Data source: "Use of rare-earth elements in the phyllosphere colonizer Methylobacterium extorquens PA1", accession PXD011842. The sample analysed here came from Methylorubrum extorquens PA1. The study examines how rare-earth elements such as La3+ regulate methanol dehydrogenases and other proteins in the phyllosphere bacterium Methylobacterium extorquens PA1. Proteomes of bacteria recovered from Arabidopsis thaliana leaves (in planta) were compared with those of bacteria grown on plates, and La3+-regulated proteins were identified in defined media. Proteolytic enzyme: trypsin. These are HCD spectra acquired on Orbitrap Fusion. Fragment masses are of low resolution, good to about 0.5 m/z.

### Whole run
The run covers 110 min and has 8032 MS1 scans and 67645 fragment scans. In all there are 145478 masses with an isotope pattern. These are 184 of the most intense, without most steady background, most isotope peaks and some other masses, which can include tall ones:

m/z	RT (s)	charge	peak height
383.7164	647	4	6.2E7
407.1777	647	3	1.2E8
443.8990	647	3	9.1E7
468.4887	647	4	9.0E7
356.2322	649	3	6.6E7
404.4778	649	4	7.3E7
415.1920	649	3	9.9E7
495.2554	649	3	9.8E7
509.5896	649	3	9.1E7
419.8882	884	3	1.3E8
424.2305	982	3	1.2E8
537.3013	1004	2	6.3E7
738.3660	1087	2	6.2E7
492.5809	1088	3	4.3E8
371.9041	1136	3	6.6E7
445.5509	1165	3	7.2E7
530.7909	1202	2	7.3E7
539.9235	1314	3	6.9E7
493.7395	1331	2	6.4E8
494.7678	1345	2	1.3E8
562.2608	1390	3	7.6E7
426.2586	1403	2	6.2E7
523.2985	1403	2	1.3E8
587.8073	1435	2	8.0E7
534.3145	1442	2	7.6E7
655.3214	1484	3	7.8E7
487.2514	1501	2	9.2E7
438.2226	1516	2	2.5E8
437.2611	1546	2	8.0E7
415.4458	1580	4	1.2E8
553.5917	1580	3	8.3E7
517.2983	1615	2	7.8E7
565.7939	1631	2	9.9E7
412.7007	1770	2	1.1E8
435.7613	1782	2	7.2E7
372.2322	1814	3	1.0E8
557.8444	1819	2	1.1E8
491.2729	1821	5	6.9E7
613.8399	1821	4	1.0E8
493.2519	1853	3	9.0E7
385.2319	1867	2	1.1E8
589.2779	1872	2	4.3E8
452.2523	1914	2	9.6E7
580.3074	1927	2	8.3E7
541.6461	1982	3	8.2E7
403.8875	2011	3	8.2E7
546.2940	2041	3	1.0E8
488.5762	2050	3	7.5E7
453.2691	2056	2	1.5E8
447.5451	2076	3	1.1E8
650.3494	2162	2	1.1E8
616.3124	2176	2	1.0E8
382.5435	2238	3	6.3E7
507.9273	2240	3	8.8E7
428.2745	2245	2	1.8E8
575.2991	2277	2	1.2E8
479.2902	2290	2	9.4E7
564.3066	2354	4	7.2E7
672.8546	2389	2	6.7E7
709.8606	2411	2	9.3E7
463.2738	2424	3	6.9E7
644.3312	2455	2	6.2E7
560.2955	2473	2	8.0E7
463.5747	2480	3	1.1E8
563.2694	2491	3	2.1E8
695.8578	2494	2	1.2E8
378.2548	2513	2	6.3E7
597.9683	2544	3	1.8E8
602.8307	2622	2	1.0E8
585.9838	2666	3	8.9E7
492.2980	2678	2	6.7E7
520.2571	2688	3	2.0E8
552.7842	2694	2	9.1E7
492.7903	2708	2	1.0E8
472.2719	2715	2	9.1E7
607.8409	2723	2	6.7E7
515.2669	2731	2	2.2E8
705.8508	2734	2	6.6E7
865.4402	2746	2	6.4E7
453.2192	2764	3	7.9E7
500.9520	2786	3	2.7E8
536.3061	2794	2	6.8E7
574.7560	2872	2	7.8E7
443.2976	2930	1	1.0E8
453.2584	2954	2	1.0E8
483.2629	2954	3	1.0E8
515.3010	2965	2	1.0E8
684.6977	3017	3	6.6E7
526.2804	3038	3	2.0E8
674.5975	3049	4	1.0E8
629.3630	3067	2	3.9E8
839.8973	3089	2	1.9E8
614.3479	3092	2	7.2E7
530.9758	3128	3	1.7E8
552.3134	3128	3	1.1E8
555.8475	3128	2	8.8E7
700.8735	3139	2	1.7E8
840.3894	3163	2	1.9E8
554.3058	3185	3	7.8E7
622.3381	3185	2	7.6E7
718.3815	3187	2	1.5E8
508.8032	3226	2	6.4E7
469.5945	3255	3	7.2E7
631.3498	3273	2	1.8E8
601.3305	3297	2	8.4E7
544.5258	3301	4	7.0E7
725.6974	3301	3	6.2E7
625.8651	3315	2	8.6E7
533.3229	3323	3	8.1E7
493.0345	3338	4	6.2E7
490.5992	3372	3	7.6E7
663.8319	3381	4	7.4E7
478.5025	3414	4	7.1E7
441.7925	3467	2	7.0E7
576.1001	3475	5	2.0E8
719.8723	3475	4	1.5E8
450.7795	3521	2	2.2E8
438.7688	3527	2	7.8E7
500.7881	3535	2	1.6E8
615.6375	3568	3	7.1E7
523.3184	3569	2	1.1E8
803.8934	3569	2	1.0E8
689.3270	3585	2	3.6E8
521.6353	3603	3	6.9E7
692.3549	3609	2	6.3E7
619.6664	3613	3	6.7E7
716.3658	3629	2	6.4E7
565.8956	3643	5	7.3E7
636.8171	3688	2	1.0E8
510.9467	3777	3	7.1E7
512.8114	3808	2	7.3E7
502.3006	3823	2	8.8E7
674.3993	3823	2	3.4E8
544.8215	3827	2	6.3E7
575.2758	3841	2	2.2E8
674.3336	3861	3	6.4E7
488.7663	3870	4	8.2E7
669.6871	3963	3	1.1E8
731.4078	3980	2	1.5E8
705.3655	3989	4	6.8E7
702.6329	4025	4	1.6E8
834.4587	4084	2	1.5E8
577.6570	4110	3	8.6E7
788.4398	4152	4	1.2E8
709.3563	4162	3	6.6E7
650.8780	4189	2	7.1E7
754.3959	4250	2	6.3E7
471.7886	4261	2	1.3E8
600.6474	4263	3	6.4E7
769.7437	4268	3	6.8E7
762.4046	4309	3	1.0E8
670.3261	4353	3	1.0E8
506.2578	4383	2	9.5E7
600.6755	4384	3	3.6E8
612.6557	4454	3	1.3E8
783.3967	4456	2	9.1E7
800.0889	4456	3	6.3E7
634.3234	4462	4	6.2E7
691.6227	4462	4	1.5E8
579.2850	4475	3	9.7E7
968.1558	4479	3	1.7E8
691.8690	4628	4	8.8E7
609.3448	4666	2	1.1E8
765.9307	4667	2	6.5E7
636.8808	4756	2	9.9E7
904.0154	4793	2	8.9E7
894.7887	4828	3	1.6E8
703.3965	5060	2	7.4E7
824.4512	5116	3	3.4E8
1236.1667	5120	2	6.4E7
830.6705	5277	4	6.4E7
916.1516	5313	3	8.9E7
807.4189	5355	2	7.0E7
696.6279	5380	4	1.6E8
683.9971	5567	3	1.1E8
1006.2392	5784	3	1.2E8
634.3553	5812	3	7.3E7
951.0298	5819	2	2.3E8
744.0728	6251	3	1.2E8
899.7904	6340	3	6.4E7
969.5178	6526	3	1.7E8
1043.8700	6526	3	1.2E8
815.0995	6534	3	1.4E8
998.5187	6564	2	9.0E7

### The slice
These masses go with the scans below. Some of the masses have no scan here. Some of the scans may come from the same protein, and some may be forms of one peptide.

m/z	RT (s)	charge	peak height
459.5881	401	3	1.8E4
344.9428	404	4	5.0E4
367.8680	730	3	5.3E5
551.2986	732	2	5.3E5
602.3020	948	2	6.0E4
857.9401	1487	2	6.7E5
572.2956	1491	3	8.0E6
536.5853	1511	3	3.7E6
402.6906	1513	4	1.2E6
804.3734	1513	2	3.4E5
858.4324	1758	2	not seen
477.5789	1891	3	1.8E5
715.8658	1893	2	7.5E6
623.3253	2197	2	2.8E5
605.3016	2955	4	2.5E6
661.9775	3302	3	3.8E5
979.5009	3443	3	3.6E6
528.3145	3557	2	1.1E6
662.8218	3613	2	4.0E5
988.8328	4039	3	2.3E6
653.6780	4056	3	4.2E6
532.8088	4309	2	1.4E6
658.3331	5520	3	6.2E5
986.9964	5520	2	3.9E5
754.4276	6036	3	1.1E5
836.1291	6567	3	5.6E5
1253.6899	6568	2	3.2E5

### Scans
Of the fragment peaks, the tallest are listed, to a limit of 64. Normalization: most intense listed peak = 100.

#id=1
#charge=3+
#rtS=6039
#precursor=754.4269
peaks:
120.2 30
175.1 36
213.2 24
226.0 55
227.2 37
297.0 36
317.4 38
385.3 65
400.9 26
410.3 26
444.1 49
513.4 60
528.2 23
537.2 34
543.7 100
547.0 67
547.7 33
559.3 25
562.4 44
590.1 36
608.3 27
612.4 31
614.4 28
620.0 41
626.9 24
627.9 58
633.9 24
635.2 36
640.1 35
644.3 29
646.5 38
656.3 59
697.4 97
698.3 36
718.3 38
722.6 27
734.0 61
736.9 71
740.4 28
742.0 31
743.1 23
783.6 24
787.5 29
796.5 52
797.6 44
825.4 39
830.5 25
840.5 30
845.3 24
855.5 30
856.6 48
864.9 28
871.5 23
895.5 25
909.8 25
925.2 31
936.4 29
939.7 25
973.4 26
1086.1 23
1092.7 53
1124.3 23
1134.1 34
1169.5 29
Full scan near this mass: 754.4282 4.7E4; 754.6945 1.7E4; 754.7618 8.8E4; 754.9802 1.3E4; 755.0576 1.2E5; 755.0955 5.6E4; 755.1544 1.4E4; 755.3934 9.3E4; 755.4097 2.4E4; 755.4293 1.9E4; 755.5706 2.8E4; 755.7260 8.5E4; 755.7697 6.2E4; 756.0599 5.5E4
Suggested sequence: ELGPVSSLAPAFPGAAVALQPLR
Certainty: probable
Annotated peaks:
ion	m/z
y6	697.4
y11++	547.0
y3	385.3
y4	513.4
y13++	656.3
y11	1092.7
y7	796.5
y6 isotope	698.3
y1	175.1
imm. F	120.2
b12	1169.5
y15++	740.4
y5-H2O	608.3
b13++	633.9

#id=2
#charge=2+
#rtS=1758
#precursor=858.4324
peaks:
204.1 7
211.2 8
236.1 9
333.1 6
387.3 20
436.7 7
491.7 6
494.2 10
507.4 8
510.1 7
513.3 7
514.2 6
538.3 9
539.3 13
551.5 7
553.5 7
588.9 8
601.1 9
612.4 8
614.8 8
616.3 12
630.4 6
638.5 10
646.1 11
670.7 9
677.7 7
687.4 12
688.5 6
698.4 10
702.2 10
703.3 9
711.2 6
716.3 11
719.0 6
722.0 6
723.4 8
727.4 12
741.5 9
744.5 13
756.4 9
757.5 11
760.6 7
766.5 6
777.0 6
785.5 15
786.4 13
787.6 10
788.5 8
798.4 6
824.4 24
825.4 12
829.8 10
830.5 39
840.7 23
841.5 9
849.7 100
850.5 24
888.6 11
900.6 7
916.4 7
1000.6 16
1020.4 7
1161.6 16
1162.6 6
Suggested sequence: QGVGNVTGN(+0.98)DKLQAEGK
Certainty: uncertain
Other contenders: QGVGN(+0.98)VTGNDKLQAEGK - outside chance; Q(+0.98)GVGNVTGNDKLQAEGK - outside chance; QGVGNVTGNDKLQ(+0.98)AEGK - outside chance
These differ only in where the modification sits.
Annotated peaks for the leading candidate:
ion	m/z
prec-H2O++	849.7
y11	1161.6
b16++ or y16-H2O++	785.5
y14++	716.3
y8	888.6
b6-NH3	538.3
y7-NH3	756.4
y2	204.1
y11 isotope	1162.6
y3	333.1

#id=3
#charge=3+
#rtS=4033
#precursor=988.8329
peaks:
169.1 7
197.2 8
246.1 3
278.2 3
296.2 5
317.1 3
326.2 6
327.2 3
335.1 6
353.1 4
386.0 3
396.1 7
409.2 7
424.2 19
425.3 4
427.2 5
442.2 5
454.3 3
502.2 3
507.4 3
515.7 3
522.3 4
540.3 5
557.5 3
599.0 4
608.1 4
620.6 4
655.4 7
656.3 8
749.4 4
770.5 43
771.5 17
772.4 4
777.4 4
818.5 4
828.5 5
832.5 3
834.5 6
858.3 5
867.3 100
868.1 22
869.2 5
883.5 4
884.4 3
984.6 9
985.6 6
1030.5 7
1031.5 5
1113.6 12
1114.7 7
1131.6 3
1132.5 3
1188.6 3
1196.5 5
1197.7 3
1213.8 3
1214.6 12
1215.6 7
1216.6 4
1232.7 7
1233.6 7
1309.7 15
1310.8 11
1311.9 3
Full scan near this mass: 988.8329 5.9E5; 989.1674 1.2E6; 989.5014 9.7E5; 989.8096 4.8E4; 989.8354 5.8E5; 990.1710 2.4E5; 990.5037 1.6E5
Suggested sequence: (+27.99)-SQGPNHQGPVTTPPTGAPVETLPENIAAR
Certainty: outside chance
Annotated peaks:
ion	m/z
y17++	867.3
y7	770.5
y7 isotope	771.5
y12	1309.7
b12-H2O	1214.6
y10	1113.6
y12 isotope	1310.8
y9	984.6
b12	1232.7
b10	1030.5
b12 isotope	1233.6
y10 isotope	1114.7
y9 isotope	985.6
b8	834.5
b10 isotope	1031.5
b17++	828.5
a7	749.4
y8	883.5
b7	777.4
y3	317.1
b10++	515.7
b11	1131.6
y2	246.1

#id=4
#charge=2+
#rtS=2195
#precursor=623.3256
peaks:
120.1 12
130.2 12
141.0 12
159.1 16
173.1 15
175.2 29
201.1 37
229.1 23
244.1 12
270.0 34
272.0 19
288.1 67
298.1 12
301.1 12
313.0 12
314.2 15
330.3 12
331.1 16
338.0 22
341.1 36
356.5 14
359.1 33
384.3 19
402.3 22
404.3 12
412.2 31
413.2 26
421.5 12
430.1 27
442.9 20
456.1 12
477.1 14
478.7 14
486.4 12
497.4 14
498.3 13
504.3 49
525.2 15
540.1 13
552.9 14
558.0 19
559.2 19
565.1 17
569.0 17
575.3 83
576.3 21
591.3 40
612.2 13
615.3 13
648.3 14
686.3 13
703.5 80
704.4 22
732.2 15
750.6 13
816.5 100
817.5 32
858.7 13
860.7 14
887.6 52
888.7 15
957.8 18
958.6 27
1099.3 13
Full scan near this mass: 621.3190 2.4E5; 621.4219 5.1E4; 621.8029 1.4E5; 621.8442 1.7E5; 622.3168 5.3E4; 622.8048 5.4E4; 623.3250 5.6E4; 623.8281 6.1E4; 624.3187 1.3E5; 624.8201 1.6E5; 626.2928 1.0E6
Suggested sequence: ASEAALQASELR
Certainty: secure
Annotated peaks:
ion	m/z
y7	816.5
y5	575.3
y6	703.5
b3 or y2	288.1
y8	887.6
y4	504.3
b4-H2O	341.1
b3-H2O or y2-H2O	270.0
b4	359.1
y7 isotope	817.5
b5-H2O	412.2
y1	175.2
b5	430.1
y9 or b10	958.6
a5	402.3
y6 isotope	704.4
y5 isotope	576.3
b2	159.1
a4	331.1
b6-H2O	525.2
y8 isotope	888.7
b2-H2O	141.0
y4-H2O	486.4

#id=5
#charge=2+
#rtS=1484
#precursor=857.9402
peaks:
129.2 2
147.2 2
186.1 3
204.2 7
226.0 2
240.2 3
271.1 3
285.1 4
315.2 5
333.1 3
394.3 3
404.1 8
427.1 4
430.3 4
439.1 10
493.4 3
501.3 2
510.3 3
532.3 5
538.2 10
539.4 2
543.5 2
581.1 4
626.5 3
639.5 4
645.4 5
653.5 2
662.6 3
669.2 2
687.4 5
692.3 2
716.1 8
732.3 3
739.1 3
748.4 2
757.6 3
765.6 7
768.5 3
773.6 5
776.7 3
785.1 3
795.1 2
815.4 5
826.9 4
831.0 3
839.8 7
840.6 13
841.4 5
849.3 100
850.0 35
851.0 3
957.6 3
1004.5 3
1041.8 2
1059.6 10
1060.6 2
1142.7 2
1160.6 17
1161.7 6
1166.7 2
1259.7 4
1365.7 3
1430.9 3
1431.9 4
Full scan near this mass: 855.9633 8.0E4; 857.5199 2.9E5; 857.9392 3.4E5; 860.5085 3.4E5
Suggested sequence: QGVGNVTGNDKLQAEGK
Certainty: secure
Annotated peaks:
ion	m/z
prec-H2O++	849.3
y11	1160.6
y10	1059.6
b6-NH3	538.2
b5-NH3	439.1
y14++	716.1
y4	404.1
y15++	765.6
y2	204.2
y11 isotope	1161.7
y3-H2O	315.2
y6	645.4
y5	532.3
y13++	687.4
y12	1259.7
b3	285.1
y3	333.1
b14-NH3	1365.7
y10 isotope	1060.6
y1	147.2
b12-NH3	1166.7
y1-H2O	129.2

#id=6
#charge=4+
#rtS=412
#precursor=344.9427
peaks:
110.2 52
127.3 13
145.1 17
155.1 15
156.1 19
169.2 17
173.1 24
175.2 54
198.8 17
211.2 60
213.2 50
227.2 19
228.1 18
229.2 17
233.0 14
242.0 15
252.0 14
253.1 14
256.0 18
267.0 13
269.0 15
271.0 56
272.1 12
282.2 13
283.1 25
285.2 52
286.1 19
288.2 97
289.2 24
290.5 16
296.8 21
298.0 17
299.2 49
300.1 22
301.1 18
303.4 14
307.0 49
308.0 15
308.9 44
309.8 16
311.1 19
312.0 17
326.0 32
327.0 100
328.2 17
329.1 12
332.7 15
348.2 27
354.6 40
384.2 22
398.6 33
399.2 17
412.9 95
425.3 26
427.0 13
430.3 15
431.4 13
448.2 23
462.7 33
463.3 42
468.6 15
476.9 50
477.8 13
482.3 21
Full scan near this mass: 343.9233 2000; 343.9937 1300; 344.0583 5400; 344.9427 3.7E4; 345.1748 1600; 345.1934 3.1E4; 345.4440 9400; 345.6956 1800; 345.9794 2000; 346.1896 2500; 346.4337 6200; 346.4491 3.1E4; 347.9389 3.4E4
Suggested sequence: ARPVRDEAGHLR
Certainty: secure
Annotated peaks:
ion	m/z
y2	288.2
b7++	412.9
y1	175.2
imm. H	110.2
b9++	476.9
b6++	348.2
y3	425.3
y4	482.3
y7++	399.2

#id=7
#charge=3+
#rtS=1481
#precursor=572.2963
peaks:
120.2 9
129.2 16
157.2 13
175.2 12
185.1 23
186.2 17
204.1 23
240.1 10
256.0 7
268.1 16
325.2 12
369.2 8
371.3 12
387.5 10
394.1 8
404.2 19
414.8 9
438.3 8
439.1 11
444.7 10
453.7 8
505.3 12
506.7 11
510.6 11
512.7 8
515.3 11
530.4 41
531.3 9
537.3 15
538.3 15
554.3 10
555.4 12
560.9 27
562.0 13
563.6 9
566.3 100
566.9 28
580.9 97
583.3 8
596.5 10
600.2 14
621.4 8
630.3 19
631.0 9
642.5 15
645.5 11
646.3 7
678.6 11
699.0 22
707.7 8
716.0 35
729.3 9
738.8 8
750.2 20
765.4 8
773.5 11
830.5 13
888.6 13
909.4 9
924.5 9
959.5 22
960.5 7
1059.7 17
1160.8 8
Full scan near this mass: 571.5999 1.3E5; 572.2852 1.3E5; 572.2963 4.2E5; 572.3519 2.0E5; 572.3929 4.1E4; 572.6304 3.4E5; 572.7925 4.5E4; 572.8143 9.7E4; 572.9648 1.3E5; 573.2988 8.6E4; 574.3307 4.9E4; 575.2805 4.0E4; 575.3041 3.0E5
Same neutral mass as scan 5, at another charge and at about the same time. Shared peaks include scan 5's y2, y4, y6, y10, y11, y14++ and y15++.
Suggested sequence: QGVGNVTGNDKLQAEGK
Certainty: secure
Annotated peaks:
ion	m/z
prec-H2O+++	566.3
y11++	580.9
y10++	530.4
y14++	716.0
y2	204.1
y12++	630.3
y4	404.2
y10	1059.7
b3-NH3	268.1
y1-H2O	129.2
b6-H2O	537.3
y8	888.6
b4-NH3	325.2
b6	555.4
y5-NH3	515.3
y7	773.5
y6	645.5
y8++	444.7
b10-H2O	924.5
b5-H2O	438.3
y12-H2O++	621.4
y11	1160.8
y15++	765.4
b12-H2O++	583.3

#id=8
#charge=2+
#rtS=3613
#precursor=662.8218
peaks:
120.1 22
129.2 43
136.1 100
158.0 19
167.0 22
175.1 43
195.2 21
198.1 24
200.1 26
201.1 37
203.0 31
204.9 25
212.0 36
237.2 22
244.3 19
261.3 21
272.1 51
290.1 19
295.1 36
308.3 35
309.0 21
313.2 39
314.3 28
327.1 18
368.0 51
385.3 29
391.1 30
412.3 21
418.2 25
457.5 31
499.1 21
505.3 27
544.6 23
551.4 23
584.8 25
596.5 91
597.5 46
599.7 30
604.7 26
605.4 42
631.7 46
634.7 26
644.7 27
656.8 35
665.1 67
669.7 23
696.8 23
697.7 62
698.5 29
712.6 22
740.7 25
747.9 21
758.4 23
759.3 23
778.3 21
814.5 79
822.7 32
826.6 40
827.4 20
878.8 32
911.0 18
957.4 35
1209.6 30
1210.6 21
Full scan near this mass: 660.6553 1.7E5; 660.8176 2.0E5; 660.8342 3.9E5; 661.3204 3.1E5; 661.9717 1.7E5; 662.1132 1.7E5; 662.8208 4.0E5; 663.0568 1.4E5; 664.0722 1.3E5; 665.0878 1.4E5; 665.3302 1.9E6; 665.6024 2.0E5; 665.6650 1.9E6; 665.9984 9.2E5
Suggested sequence: FGYMETPNIPR
Certainty: secure
Annotated peaks:
ion	m/z
imm. Y	136.1
y5	596.5
y6	697.7
b3	368.0
y2	272.1
y5 isotope	597.5
y1	175.1
y7	826.6
y8	957.4
y6 isotope	698.5
y3	385.3
b2	204.9
b4 or y4	499.1
y7 isotope	827.4

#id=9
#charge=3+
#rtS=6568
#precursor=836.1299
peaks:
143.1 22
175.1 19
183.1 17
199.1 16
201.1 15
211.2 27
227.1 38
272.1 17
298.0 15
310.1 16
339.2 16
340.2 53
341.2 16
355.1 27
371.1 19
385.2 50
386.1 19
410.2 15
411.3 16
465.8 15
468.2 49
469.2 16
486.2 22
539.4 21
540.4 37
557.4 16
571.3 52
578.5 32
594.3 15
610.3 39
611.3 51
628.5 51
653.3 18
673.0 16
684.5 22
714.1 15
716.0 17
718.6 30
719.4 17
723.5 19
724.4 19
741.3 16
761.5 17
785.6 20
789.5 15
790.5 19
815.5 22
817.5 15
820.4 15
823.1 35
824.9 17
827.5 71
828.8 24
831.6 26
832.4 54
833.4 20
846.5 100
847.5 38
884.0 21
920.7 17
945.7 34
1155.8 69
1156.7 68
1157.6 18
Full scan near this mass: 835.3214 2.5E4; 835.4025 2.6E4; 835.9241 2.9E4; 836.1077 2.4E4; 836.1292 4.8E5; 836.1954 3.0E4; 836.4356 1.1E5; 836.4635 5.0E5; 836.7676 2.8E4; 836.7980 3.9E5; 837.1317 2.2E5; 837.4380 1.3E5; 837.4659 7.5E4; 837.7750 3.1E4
Suggested sequence: AAETIAAIPELAEAPLVGAFWPIR
Certainty: secure
Annotated peaks:
ion	m/z
y7	846.5
y10	1155.8
y4	571.3
b7	628.5
y3	385.2
b7-H2O	610.3
y7 isotope	847.5
y8	945.7
y10++	578.5
y5	718.6
b2	143.1
b5	486.2
b6-H2O	539.4
y1	175.1
b8-H2O	723.5
b3	272.1
b15-H2O++	716.0
b6	557.4
b8	741.3
y6	789.5
y13++	714.1

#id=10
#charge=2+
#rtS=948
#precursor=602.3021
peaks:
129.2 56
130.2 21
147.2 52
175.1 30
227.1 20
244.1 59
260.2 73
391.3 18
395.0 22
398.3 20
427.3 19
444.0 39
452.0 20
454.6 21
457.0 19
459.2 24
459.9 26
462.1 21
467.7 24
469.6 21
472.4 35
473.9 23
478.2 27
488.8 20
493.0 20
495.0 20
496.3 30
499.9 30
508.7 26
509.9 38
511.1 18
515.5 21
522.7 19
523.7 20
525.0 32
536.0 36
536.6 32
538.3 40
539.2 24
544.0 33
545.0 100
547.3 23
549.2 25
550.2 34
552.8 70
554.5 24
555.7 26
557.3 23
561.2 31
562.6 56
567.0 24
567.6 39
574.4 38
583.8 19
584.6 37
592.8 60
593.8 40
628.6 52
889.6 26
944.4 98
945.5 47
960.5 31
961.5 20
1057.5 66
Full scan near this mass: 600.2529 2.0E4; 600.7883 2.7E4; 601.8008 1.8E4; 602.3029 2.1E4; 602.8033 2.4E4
Suggested sequence: DQAADRASELK
Certainty: secure
Annotated peaks:
ion	m/z
y10++	545.0
b9	944.4
y2	260.2
b10	1057.5
b2	244.1
y1-H2O	129.2
y1	147.2
b9 isotope	945.5
y9	960.5
y8	889.6
y4-NH3	459.2
y5	547.3
b2-NH3	227.1
y9 isotope	961.5

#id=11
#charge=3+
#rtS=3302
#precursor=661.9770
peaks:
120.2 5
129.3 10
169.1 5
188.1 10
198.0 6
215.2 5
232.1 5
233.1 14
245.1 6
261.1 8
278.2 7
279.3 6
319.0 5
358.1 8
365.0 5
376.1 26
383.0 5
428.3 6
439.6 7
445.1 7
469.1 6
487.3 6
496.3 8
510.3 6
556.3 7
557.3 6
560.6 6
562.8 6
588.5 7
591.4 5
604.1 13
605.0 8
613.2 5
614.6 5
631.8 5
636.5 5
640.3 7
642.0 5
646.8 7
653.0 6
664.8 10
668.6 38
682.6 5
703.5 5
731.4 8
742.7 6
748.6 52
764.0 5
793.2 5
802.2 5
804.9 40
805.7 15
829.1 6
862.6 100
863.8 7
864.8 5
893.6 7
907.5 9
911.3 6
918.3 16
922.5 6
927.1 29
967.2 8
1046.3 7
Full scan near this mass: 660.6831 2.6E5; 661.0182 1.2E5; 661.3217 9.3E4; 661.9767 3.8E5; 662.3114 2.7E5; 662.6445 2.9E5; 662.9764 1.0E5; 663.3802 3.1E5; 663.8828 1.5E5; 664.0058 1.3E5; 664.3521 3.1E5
Suggested sequence: MEDLC(+57.02)QYANRPGAFVGR
Certainty: secure
Annotated peaks:
ion	m/z
y15++	862.6
y13++	748.6
y14++	804.9
y12++	668.6
y16++	927.1
b3	376.1
y16-H2O++ or y16-NH3++	918.3
a2	233.1
y11++	604.1
b2	261.1
b3-H2O	358.1
y9++	487.3
y2-NH3	215.2
y7	703.5
imm. F	120.2
y2	232.1

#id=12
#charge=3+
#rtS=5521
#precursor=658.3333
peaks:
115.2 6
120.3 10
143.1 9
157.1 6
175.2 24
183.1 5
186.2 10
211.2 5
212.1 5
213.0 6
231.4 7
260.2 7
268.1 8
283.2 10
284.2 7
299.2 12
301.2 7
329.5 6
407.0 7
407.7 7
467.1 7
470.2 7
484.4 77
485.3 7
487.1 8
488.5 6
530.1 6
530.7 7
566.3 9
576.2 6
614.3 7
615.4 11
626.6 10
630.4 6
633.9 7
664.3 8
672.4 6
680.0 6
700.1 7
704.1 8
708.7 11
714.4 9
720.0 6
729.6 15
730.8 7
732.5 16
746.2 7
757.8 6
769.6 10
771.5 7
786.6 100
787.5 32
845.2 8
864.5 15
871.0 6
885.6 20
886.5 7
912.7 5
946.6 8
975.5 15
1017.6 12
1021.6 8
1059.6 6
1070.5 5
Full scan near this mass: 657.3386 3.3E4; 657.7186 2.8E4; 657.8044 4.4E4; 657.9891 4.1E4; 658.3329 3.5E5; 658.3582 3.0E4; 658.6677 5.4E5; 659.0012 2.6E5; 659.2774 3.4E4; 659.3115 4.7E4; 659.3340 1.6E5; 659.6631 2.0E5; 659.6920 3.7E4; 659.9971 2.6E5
Suggested sequence: AASVDGEMVDLVGNMPLVR
Certainty: secure
Annotated peaks:
ion	m/z
y7	786.6
y4	484.4
y7 isotope	787.5
y1	175.2
y8	885.6
y6	729.6
b10	975.5
y5	615.4
b2	143.1
y8 isotope	886.5
y4 isotope	485.3
b7	630.4
a2	115.2
b14++	680.0
y12++	672.4
b11-H2O	1070.5

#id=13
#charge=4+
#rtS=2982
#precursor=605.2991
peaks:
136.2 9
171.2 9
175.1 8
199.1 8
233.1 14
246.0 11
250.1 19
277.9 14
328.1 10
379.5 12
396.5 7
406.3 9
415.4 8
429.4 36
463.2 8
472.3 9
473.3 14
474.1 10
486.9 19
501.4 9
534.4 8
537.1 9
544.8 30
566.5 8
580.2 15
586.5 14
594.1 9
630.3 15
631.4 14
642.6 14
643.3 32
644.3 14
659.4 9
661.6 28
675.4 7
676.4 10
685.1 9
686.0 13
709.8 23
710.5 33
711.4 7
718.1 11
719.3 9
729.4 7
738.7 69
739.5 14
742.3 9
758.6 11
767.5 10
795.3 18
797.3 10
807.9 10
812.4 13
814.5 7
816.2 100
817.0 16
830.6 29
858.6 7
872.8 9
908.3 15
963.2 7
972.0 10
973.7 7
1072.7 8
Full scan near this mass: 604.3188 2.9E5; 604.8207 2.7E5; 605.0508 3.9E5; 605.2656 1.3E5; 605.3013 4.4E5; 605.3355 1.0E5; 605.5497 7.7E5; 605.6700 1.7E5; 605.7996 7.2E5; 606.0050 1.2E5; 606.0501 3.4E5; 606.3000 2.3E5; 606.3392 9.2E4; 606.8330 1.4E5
Suggested sequence: TRQEDQALGPYADDLRDQ(+0.98)GIR
Certainty: favoured
Annotated peaks:
ion	m/z
y13++	738.7
y12++	710.5
y9++	544.8
y14++	795.3
b5 or b11++	630.3
y10++	580.2
b7-NH3	812.4
imm. Y	136.2
b7++	415.4
y1	175.1
y7	858.6
y8	973.7

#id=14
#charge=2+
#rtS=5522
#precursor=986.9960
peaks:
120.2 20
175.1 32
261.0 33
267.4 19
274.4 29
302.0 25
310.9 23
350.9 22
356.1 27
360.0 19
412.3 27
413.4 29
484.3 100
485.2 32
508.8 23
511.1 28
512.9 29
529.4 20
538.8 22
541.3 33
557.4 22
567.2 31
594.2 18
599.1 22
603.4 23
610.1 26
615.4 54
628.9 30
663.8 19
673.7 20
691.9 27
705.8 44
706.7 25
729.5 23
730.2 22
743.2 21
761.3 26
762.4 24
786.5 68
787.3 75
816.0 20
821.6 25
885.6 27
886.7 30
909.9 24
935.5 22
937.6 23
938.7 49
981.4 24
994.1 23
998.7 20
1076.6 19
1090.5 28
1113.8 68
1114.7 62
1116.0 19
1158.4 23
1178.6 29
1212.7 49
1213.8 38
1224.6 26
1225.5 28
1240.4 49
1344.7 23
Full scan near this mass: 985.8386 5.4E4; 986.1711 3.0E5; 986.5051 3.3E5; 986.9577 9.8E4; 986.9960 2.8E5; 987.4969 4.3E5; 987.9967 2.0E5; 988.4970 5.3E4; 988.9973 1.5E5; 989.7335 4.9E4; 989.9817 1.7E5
The same neutral mass as scan 12, at another charge and at about the same time. Recurring here: that scan's y1, y4, y5, y6, y7 and y8.
Suggested sequence: AASVDGEMVDLVGNMPLVR
Certainty: secure
Annotated peaks:
ion	m/z
y4	484.3
y10	1113.8
y7	786.5
y5	615.4
y11	1212.7
y11 isotope	1213.8
y1	175.1
y4 isotope	485.2
y2	274.4
y8	885.6
b8	761.3
y6	729.5
y10++	557.4
b8-H2O	743.2
y9	998.7

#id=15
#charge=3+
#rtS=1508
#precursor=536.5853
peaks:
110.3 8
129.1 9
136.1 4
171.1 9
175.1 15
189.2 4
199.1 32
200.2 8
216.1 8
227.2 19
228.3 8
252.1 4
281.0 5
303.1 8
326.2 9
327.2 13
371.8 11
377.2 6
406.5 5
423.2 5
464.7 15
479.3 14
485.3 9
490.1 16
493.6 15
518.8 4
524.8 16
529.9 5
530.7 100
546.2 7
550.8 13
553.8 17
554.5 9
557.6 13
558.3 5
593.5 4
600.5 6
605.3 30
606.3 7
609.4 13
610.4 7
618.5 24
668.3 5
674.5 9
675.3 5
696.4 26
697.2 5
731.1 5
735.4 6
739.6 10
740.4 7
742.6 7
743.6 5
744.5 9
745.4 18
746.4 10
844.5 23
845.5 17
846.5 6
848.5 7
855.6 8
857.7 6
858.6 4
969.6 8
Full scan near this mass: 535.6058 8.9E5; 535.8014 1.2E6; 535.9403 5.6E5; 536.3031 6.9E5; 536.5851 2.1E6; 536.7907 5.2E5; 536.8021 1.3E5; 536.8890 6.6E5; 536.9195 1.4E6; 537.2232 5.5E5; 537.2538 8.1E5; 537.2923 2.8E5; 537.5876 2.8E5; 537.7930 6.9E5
Suggested sequence: ESGVEHNLHDISDR
Certainty: secure
Annotated peaks:
ion	m/z
prec-H2O+++	530.7
b2-H2O	199.1
y5	605.3
y12++	696.4
y10++	618.5
y9++	553.8
y4	490.1
y1	175.1
y12+++	464.7
y10-H2O++	609.4
b10-H2O++	550.8
y6++	371.8
y8++	485.3
y5++	303.1
y7	855.6
y8	969.6
y5 isotope	606.3

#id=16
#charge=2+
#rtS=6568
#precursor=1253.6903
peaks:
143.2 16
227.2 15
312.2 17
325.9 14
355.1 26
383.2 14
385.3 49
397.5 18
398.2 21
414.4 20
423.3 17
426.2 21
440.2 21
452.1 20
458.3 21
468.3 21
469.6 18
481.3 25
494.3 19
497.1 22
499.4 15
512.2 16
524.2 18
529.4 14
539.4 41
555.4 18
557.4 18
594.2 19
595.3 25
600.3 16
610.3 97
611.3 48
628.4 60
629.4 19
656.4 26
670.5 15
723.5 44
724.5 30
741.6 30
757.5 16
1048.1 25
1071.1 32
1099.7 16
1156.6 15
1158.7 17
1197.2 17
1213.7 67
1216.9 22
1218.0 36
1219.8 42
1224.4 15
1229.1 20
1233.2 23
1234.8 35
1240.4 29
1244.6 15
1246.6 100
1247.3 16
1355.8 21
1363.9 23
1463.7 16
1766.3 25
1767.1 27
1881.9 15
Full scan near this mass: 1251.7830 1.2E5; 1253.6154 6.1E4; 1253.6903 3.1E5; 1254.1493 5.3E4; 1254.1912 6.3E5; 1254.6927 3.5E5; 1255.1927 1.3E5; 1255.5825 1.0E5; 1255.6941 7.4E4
Same neutral mass as scan 9, in a different charge state and at about the same time. The peaks in common include that scan's b2, b6, b7, b8 and y3.
Suggested sequence: AAETIAAIPELAEAPLVGAFWPIR
Certainty: probable
Annotated peaks:
ion	m/z
b7-H2O	610.3
b7	628.4
y3	385.3
b7-H2O isotope	611.3
b8-H2O	723.5
b6-H2O	539.4
b8	741.6
b4-H2O	355.1
y12	1355.8
a5	458.3
b5-H2O	468.3
b7 isotope	629.4
b6	557.4
a7	600.3
b2	143.2
prec-H2O++	1244.6
a6	529.4

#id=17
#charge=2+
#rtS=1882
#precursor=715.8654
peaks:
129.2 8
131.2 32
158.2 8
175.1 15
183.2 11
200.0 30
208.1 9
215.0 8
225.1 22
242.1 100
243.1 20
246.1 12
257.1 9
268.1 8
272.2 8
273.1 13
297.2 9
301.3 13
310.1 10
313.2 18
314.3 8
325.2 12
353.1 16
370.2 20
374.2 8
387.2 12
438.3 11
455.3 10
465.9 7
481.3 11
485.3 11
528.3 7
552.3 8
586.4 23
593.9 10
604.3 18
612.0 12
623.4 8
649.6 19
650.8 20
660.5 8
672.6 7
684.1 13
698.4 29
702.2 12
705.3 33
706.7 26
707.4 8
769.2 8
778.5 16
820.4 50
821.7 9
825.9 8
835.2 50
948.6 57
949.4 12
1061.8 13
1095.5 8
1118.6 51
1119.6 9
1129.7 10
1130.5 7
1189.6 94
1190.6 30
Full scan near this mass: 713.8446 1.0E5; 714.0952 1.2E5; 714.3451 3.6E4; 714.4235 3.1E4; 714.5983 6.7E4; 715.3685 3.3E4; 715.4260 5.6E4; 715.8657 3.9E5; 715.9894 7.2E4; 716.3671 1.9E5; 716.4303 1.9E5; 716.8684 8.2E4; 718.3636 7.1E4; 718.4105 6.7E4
Suggested sequence: LQAGLQDTTEQAR
Certainty: secure
Annotated peaks:
ion	m/z
b2	242.1
y11	1189.6
y8	948.6
y10	1118.6
y7	820.4
y6	705.3
y11 isotope	1190.6
a7	698.4
y5-H2O or y11-H2O++	586.4
b2-NH3	225.1
b4	370.2
y5	604.3
b3	313.2
y1	175.1
y2	246.1
y8 isotope	949.4
y4-H2O	485.3
a5	455.3
y10 isotope	1119.6
y1-NH3	158.2
y3	374.2
y8-H2O++	465.9

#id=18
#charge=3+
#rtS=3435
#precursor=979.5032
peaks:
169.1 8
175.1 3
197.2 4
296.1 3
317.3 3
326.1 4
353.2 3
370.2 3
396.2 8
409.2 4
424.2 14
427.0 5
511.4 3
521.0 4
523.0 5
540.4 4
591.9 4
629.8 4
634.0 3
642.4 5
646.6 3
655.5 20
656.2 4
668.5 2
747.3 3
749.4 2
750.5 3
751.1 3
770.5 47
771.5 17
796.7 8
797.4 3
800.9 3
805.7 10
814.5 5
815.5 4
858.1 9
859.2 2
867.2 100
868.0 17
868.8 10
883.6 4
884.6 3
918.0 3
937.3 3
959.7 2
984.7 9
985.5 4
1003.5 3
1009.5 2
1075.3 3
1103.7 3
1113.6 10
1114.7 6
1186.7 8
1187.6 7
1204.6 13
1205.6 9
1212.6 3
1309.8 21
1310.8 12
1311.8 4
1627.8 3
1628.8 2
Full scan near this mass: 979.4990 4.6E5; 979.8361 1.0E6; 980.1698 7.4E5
Suggested sequence: SQGPNHQGPVTTPPTGAPVETLPENIAAR
Certainty: probable
Annotated peaks:
ion	m/z
y17++	867.2
y7	770.5
y12	1309.8
y12++	655.5
y7 isotope	771.5
b12	1204.6
y10	1113.6
b17-H2O++	805.7
b12 isotope	1205.6
y17-H2O++	858.1
y9	984.7
b12-H2O	1186.7
y10 isotope	1114.7
b17++	814.5
y8	883.6
b15++	750.5
b4	370.2
y8 isotope	884.6
b17	1627.8
b4-NH3	353.2
y3	317.3
y11	1212.6
b11	1103.7
y1	175.1
b17 isotope	1628.8
b7	749.4

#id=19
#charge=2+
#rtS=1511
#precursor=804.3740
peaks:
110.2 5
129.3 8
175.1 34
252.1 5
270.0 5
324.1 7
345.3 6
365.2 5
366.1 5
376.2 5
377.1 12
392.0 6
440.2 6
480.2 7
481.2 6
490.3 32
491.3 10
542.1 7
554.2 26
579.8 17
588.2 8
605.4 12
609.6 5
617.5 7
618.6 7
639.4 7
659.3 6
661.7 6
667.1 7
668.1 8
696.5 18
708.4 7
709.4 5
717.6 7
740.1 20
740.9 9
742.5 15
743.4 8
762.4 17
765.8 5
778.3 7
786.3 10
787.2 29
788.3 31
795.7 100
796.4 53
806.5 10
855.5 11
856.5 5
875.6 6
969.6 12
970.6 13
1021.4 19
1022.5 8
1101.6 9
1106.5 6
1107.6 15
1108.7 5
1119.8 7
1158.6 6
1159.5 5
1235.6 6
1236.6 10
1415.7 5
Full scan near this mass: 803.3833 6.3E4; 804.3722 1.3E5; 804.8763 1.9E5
The same neutral mass as scan 15, at another charge and at about the same time. Recurring here: that scan's y1, y4, y5, y7, y8, y9++ and y12++.
Suggested sequence: ESGVEHNLHDISDR
Certainty: secure
Annotated peaks:
ion	m/z
prec-H2O++	795.7
y1	175.1
y4	490.3
y9++	554.2
y13++	740.1
y12++	696.5
y6	742.5
y8	969.6
y5	605.4
y3	377.1
y7	855.5
y4 isotope	491.3
b10-NH3	1101.6
y11++	668.1
y6 isotope	743.4
y5-NH3	588.2
b6	639.4
y9	1106.5
y10	1235.6
a4	345.3
b13-H2O	1415.7
imm. H	110.2
y7 isotope	856.5

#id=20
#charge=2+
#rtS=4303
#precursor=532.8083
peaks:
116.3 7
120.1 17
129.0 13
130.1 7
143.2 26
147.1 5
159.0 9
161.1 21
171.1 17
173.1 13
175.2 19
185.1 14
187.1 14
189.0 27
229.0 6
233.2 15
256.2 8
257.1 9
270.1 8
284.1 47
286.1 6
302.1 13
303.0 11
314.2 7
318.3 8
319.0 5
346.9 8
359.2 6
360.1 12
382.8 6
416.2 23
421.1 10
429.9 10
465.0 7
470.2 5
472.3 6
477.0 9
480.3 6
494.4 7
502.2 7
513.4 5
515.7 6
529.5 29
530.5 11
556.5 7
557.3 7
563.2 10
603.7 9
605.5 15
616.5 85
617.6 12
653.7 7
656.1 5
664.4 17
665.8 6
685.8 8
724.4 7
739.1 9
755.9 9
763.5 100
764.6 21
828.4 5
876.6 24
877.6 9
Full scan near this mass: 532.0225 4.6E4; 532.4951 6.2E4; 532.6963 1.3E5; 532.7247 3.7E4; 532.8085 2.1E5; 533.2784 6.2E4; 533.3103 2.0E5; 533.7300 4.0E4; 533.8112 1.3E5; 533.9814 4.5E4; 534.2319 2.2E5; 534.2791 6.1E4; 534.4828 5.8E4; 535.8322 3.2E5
Suggested sequence: STLFSLIQR
Certainty: secure
Annotated peaks:
ion	m/z
y6	763.5
y5	616.5
b3-H2O	284.1
y4	529.5
b2	189.0
y7	876.6
y3	416.2
a2	161.1
y6 isotope	764.6
y1	175.2
imm. F	120.1
b2-H2O	171.1
b3	302.1
y5 isotope	617.6
y4 isotope	530.5
y7 isotope	877.6
y2-NH3	286.1

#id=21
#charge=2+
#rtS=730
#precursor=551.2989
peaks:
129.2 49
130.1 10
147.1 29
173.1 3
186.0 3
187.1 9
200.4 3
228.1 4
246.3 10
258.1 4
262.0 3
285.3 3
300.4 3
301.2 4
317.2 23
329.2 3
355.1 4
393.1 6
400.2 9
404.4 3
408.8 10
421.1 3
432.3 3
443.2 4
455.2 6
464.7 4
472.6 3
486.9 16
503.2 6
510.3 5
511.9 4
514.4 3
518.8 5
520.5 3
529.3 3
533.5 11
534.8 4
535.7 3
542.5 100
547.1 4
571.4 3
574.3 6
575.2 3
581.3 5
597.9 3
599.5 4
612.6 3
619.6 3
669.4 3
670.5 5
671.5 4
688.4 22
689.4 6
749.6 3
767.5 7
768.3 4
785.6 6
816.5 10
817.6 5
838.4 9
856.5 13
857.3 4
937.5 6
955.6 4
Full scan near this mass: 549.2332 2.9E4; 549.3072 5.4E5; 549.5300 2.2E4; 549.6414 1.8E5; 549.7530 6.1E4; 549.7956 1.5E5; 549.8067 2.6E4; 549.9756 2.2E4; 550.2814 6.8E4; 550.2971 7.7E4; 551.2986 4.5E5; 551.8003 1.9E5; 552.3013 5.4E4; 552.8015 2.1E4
Suggested sequence: EGVKNAADAVK
Certainty: secure
Annotated peaks:
ion	m/z
prec-H2O++	542.5
y1-H2O	129.2
y1	147.1
y3	317.2
y7	688.4
y10++	486.9
b9	856.5
y2	246.3
y8	816.5
y8++	408.8
b9-H2O	838.4
b2	187.1
b8-H2O	767.5
b8	785.6
b10-H2O	937.5
y7 isotope	689.4
b5-H2O	510.3
y8 isotope	817.6
b6	599.5
b9 isotope	857.3
y4	432.3
a6	571.4

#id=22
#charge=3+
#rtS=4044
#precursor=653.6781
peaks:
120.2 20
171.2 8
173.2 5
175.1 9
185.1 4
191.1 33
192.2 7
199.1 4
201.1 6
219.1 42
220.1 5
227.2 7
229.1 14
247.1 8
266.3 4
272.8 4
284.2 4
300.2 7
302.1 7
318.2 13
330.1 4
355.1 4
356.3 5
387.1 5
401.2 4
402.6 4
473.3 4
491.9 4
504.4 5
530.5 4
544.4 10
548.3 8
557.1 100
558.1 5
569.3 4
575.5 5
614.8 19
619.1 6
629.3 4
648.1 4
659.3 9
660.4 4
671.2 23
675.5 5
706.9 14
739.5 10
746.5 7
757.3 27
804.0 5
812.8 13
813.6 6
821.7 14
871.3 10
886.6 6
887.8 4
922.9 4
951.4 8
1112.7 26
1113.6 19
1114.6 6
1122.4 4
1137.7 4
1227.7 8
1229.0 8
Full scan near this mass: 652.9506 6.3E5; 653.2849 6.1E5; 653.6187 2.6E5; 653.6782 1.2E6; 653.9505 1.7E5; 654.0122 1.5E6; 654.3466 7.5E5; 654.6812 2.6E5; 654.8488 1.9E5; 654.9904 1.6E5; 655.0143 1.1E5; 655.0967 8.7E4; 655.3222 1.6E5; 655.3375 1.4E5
Suggested sequence: AFVETALDPENLDAAVKR
Certainty: secure
Annotated peaks:
ion	m/z
y10++	557.1
b2	219.1
a2	191.1
y14++	757.3
y10	1112.7
y12++	671.2
imm. F	120.2
y10 isotope	1113.6
y11++	614.8
y15++	821.7
b3	318.2
y16++	871.3
y5	544.4
y1	175.1
y6	659.3
y11	1227.7
b5	548.3
b3-H2O	300.2
b2-H2O	201.1
y8	886.6
y5++	272.8
y4	473.3
y6 isotope	660.4

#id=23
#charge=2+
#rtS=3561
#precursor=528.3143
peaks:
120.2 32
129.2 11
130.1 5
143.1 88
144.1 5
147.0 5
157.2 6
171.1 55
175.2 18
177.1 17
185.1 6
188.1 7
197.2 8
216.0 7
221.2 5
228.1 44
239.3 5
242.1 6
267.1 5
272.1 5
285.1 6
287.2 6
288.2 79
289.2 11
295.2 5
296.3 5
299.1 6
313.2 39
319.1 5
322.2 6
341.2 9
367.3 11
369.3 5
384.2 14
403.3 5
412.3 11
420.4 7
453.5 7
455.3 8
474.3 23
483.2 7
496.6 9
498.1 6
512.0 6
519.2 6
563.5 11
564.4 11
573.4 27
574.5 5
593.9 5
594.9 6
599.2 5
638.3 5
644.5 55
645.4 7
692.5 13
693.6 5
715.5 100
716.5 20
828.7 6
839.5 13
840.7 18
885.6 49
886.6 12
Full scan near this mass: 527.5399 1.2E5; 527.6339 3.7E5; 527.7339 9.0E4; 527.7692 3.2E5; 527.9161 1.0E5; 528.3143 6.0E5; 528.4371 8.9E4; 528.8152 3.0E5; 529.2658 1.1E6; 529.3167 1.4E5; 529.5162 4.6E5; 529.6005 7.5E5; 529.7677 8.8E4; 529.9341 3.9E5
Suggested sequence: AVGIAAVADLR
Certainty: secure
Annotated peaks:
ion	m/z
y7	715.5
a2	143.1
y2	288.2
y6	644.5
b2	171.1
y9	885.6
b3	228.1
y5	573.4
y4	474.3
y7 isotope	716.5
y1	175.2
y9 isotope	886.6
b7-H2O	564.4
b5	412.3
b4	341.2
a6	455.3
y6 isotope	645.4
y5++	287.2
y1-H2O	157.2
y5 isotope	574.5
y3	403.3

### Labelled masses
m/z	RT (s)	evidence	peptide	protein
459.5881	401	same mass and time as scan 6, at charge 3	ARPVRDEAGHLR	Blue-light-activated histidine kinase (B7KR27)
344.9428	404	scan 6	ARPVRDEAGHLR	Blue-light-activated histidine kinase (B7KR27)
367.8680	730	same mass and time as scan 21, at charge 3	EGVKNAADAVK	CsbD family protein (A0A1S1P5K7)
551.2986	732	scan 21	EGVKNAADAVK	CsbD family protein (A0A1S1P5K7)
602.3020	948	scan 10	DQAADRASELK	DUF883 family protein (A0AAX3WJ93)
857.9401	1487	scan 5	QGVGNVTGNDKLQAEGK	CsbD family protein (A0A1S1P5K7)
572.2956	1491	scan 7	QGVGNVTGNDKLQAEGK	CsbD family protein (A0A1S1P5K7)
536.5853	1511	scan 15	ESGVEHNLHDISDR	DUF883 family protein (A0AAX3WJ93)
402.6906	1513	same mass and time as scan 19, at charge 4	ESGVEHNLHDISDR	DUF883 family protein (A0AAX3WJ93)
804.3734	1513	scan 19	ESGVEHNLHDISDR	DUF883 family protein (A0AAX3WJ93)
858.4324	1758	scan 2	QGVGNVTGN(+0.98)DKLQAEGK (site uncertain)	CsbD family protein (A0A1S1P5K7)
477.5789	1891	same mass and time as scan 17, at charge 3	LQAGLQDTTEQAR	DUF883 family protein (A0AAX3WJ93)
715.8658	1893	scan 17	LQAGLQDTTEQAR	DUF883 family protein (A0AAX3WJ93)
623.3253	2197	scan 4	ASEAALQASELR	Blue-light-activated histidine kinase (B7KR27)
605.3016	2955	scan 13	TRQEDQALGPYADDLRDQ(+0.98)GIR (uncertain)	DUF883 family protein (A0AAX3WJ93), if the peptide is right
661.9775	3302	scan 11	MEDLC(+57.02)QYANRPGAFVGR	ABC transporter (A0A1S1P6G6)
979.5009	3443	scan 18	SQGPNHQGPVTTPPTGAPVETLPENIAAR	DUF883 family protein (A0AAX3WJ93)
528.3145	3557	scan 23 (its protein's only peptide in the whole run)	AVGIAAVADLR	trpF (rests on one peptide)
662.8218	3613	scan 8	FGYMETPNIPR	kup
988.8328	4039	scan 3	(+27.99)-SQGPNHQGPVTTPPTGAPVETLPENIAAR (only a guess)	DUF883 family protein (A0AAX3WJ93), if the peptide is right
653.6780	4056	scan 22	AFVETALDPENLDAAVKR	DUF883 family protein (A0AAX3WJ93)
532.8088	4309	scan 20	STLFSLIQR	ABC transporter (A0A1S1P6G6)
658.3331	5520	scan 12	AASVDGEMVDLVGNMPLVR	ABC transporter (A0A1S1P6G6)
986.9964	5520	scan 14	AASVDGEMVDLVGNMPLVR	ABC transporter (A0A1S1P6G6)
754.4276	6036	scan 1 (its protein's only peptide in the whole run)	ELGPVSSLAPAFPGAAVALQPLR	Nitronate monooxygenase (A0A2N9AI67) (rests on one peptide)
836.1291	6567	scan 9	AAETIAAIPELAEAPLVGAFWPIR	5-formyltetrahydrofolate cyclo-ligase (A0A2N9AS04)
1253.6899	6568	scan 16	AAETIAAIPELAEAPLVGAFWPIR	5-formyltetrahydrofolate cyclo-ligase (A0A2N9AS04)

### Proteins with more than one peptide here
- Scans 2, 5, 7 and 21: 2 peptides of CsbD family protein (BK022_12065, A0A1S1P5K7, Methylorubrum extorquens). These scans cover residues 21-37 and 54-64 of its 67 residues.
- Scans 4 and 6: 2 peptides of Blue-light-activated histidine kinase (Mchl_1350, B7KR27, Methylorubrum extorquens). These scans cover residues 303-314 and 404-415 of its 1016 residues.
- Scans 10, 15, 17, 18, 19 and 22: 5 peptides of DUF883 family protein (KEC54_08950, A0AAX3WJ93, Methylorubrum extorquens). These scans cover residues 2-30, 36-49, 61-73, 81-91 and 216-233 of its 282 residues. Scans 3 and 13 may belong here too.
- Scans 11, 12, 14 and 20: 3 peptides of ABC transporter (BK022_10750, A0A1S1P6G6, Methylorubrum extorquens). These scans cover residues 1-17, 199-217 and 384-392 of its 588 residues.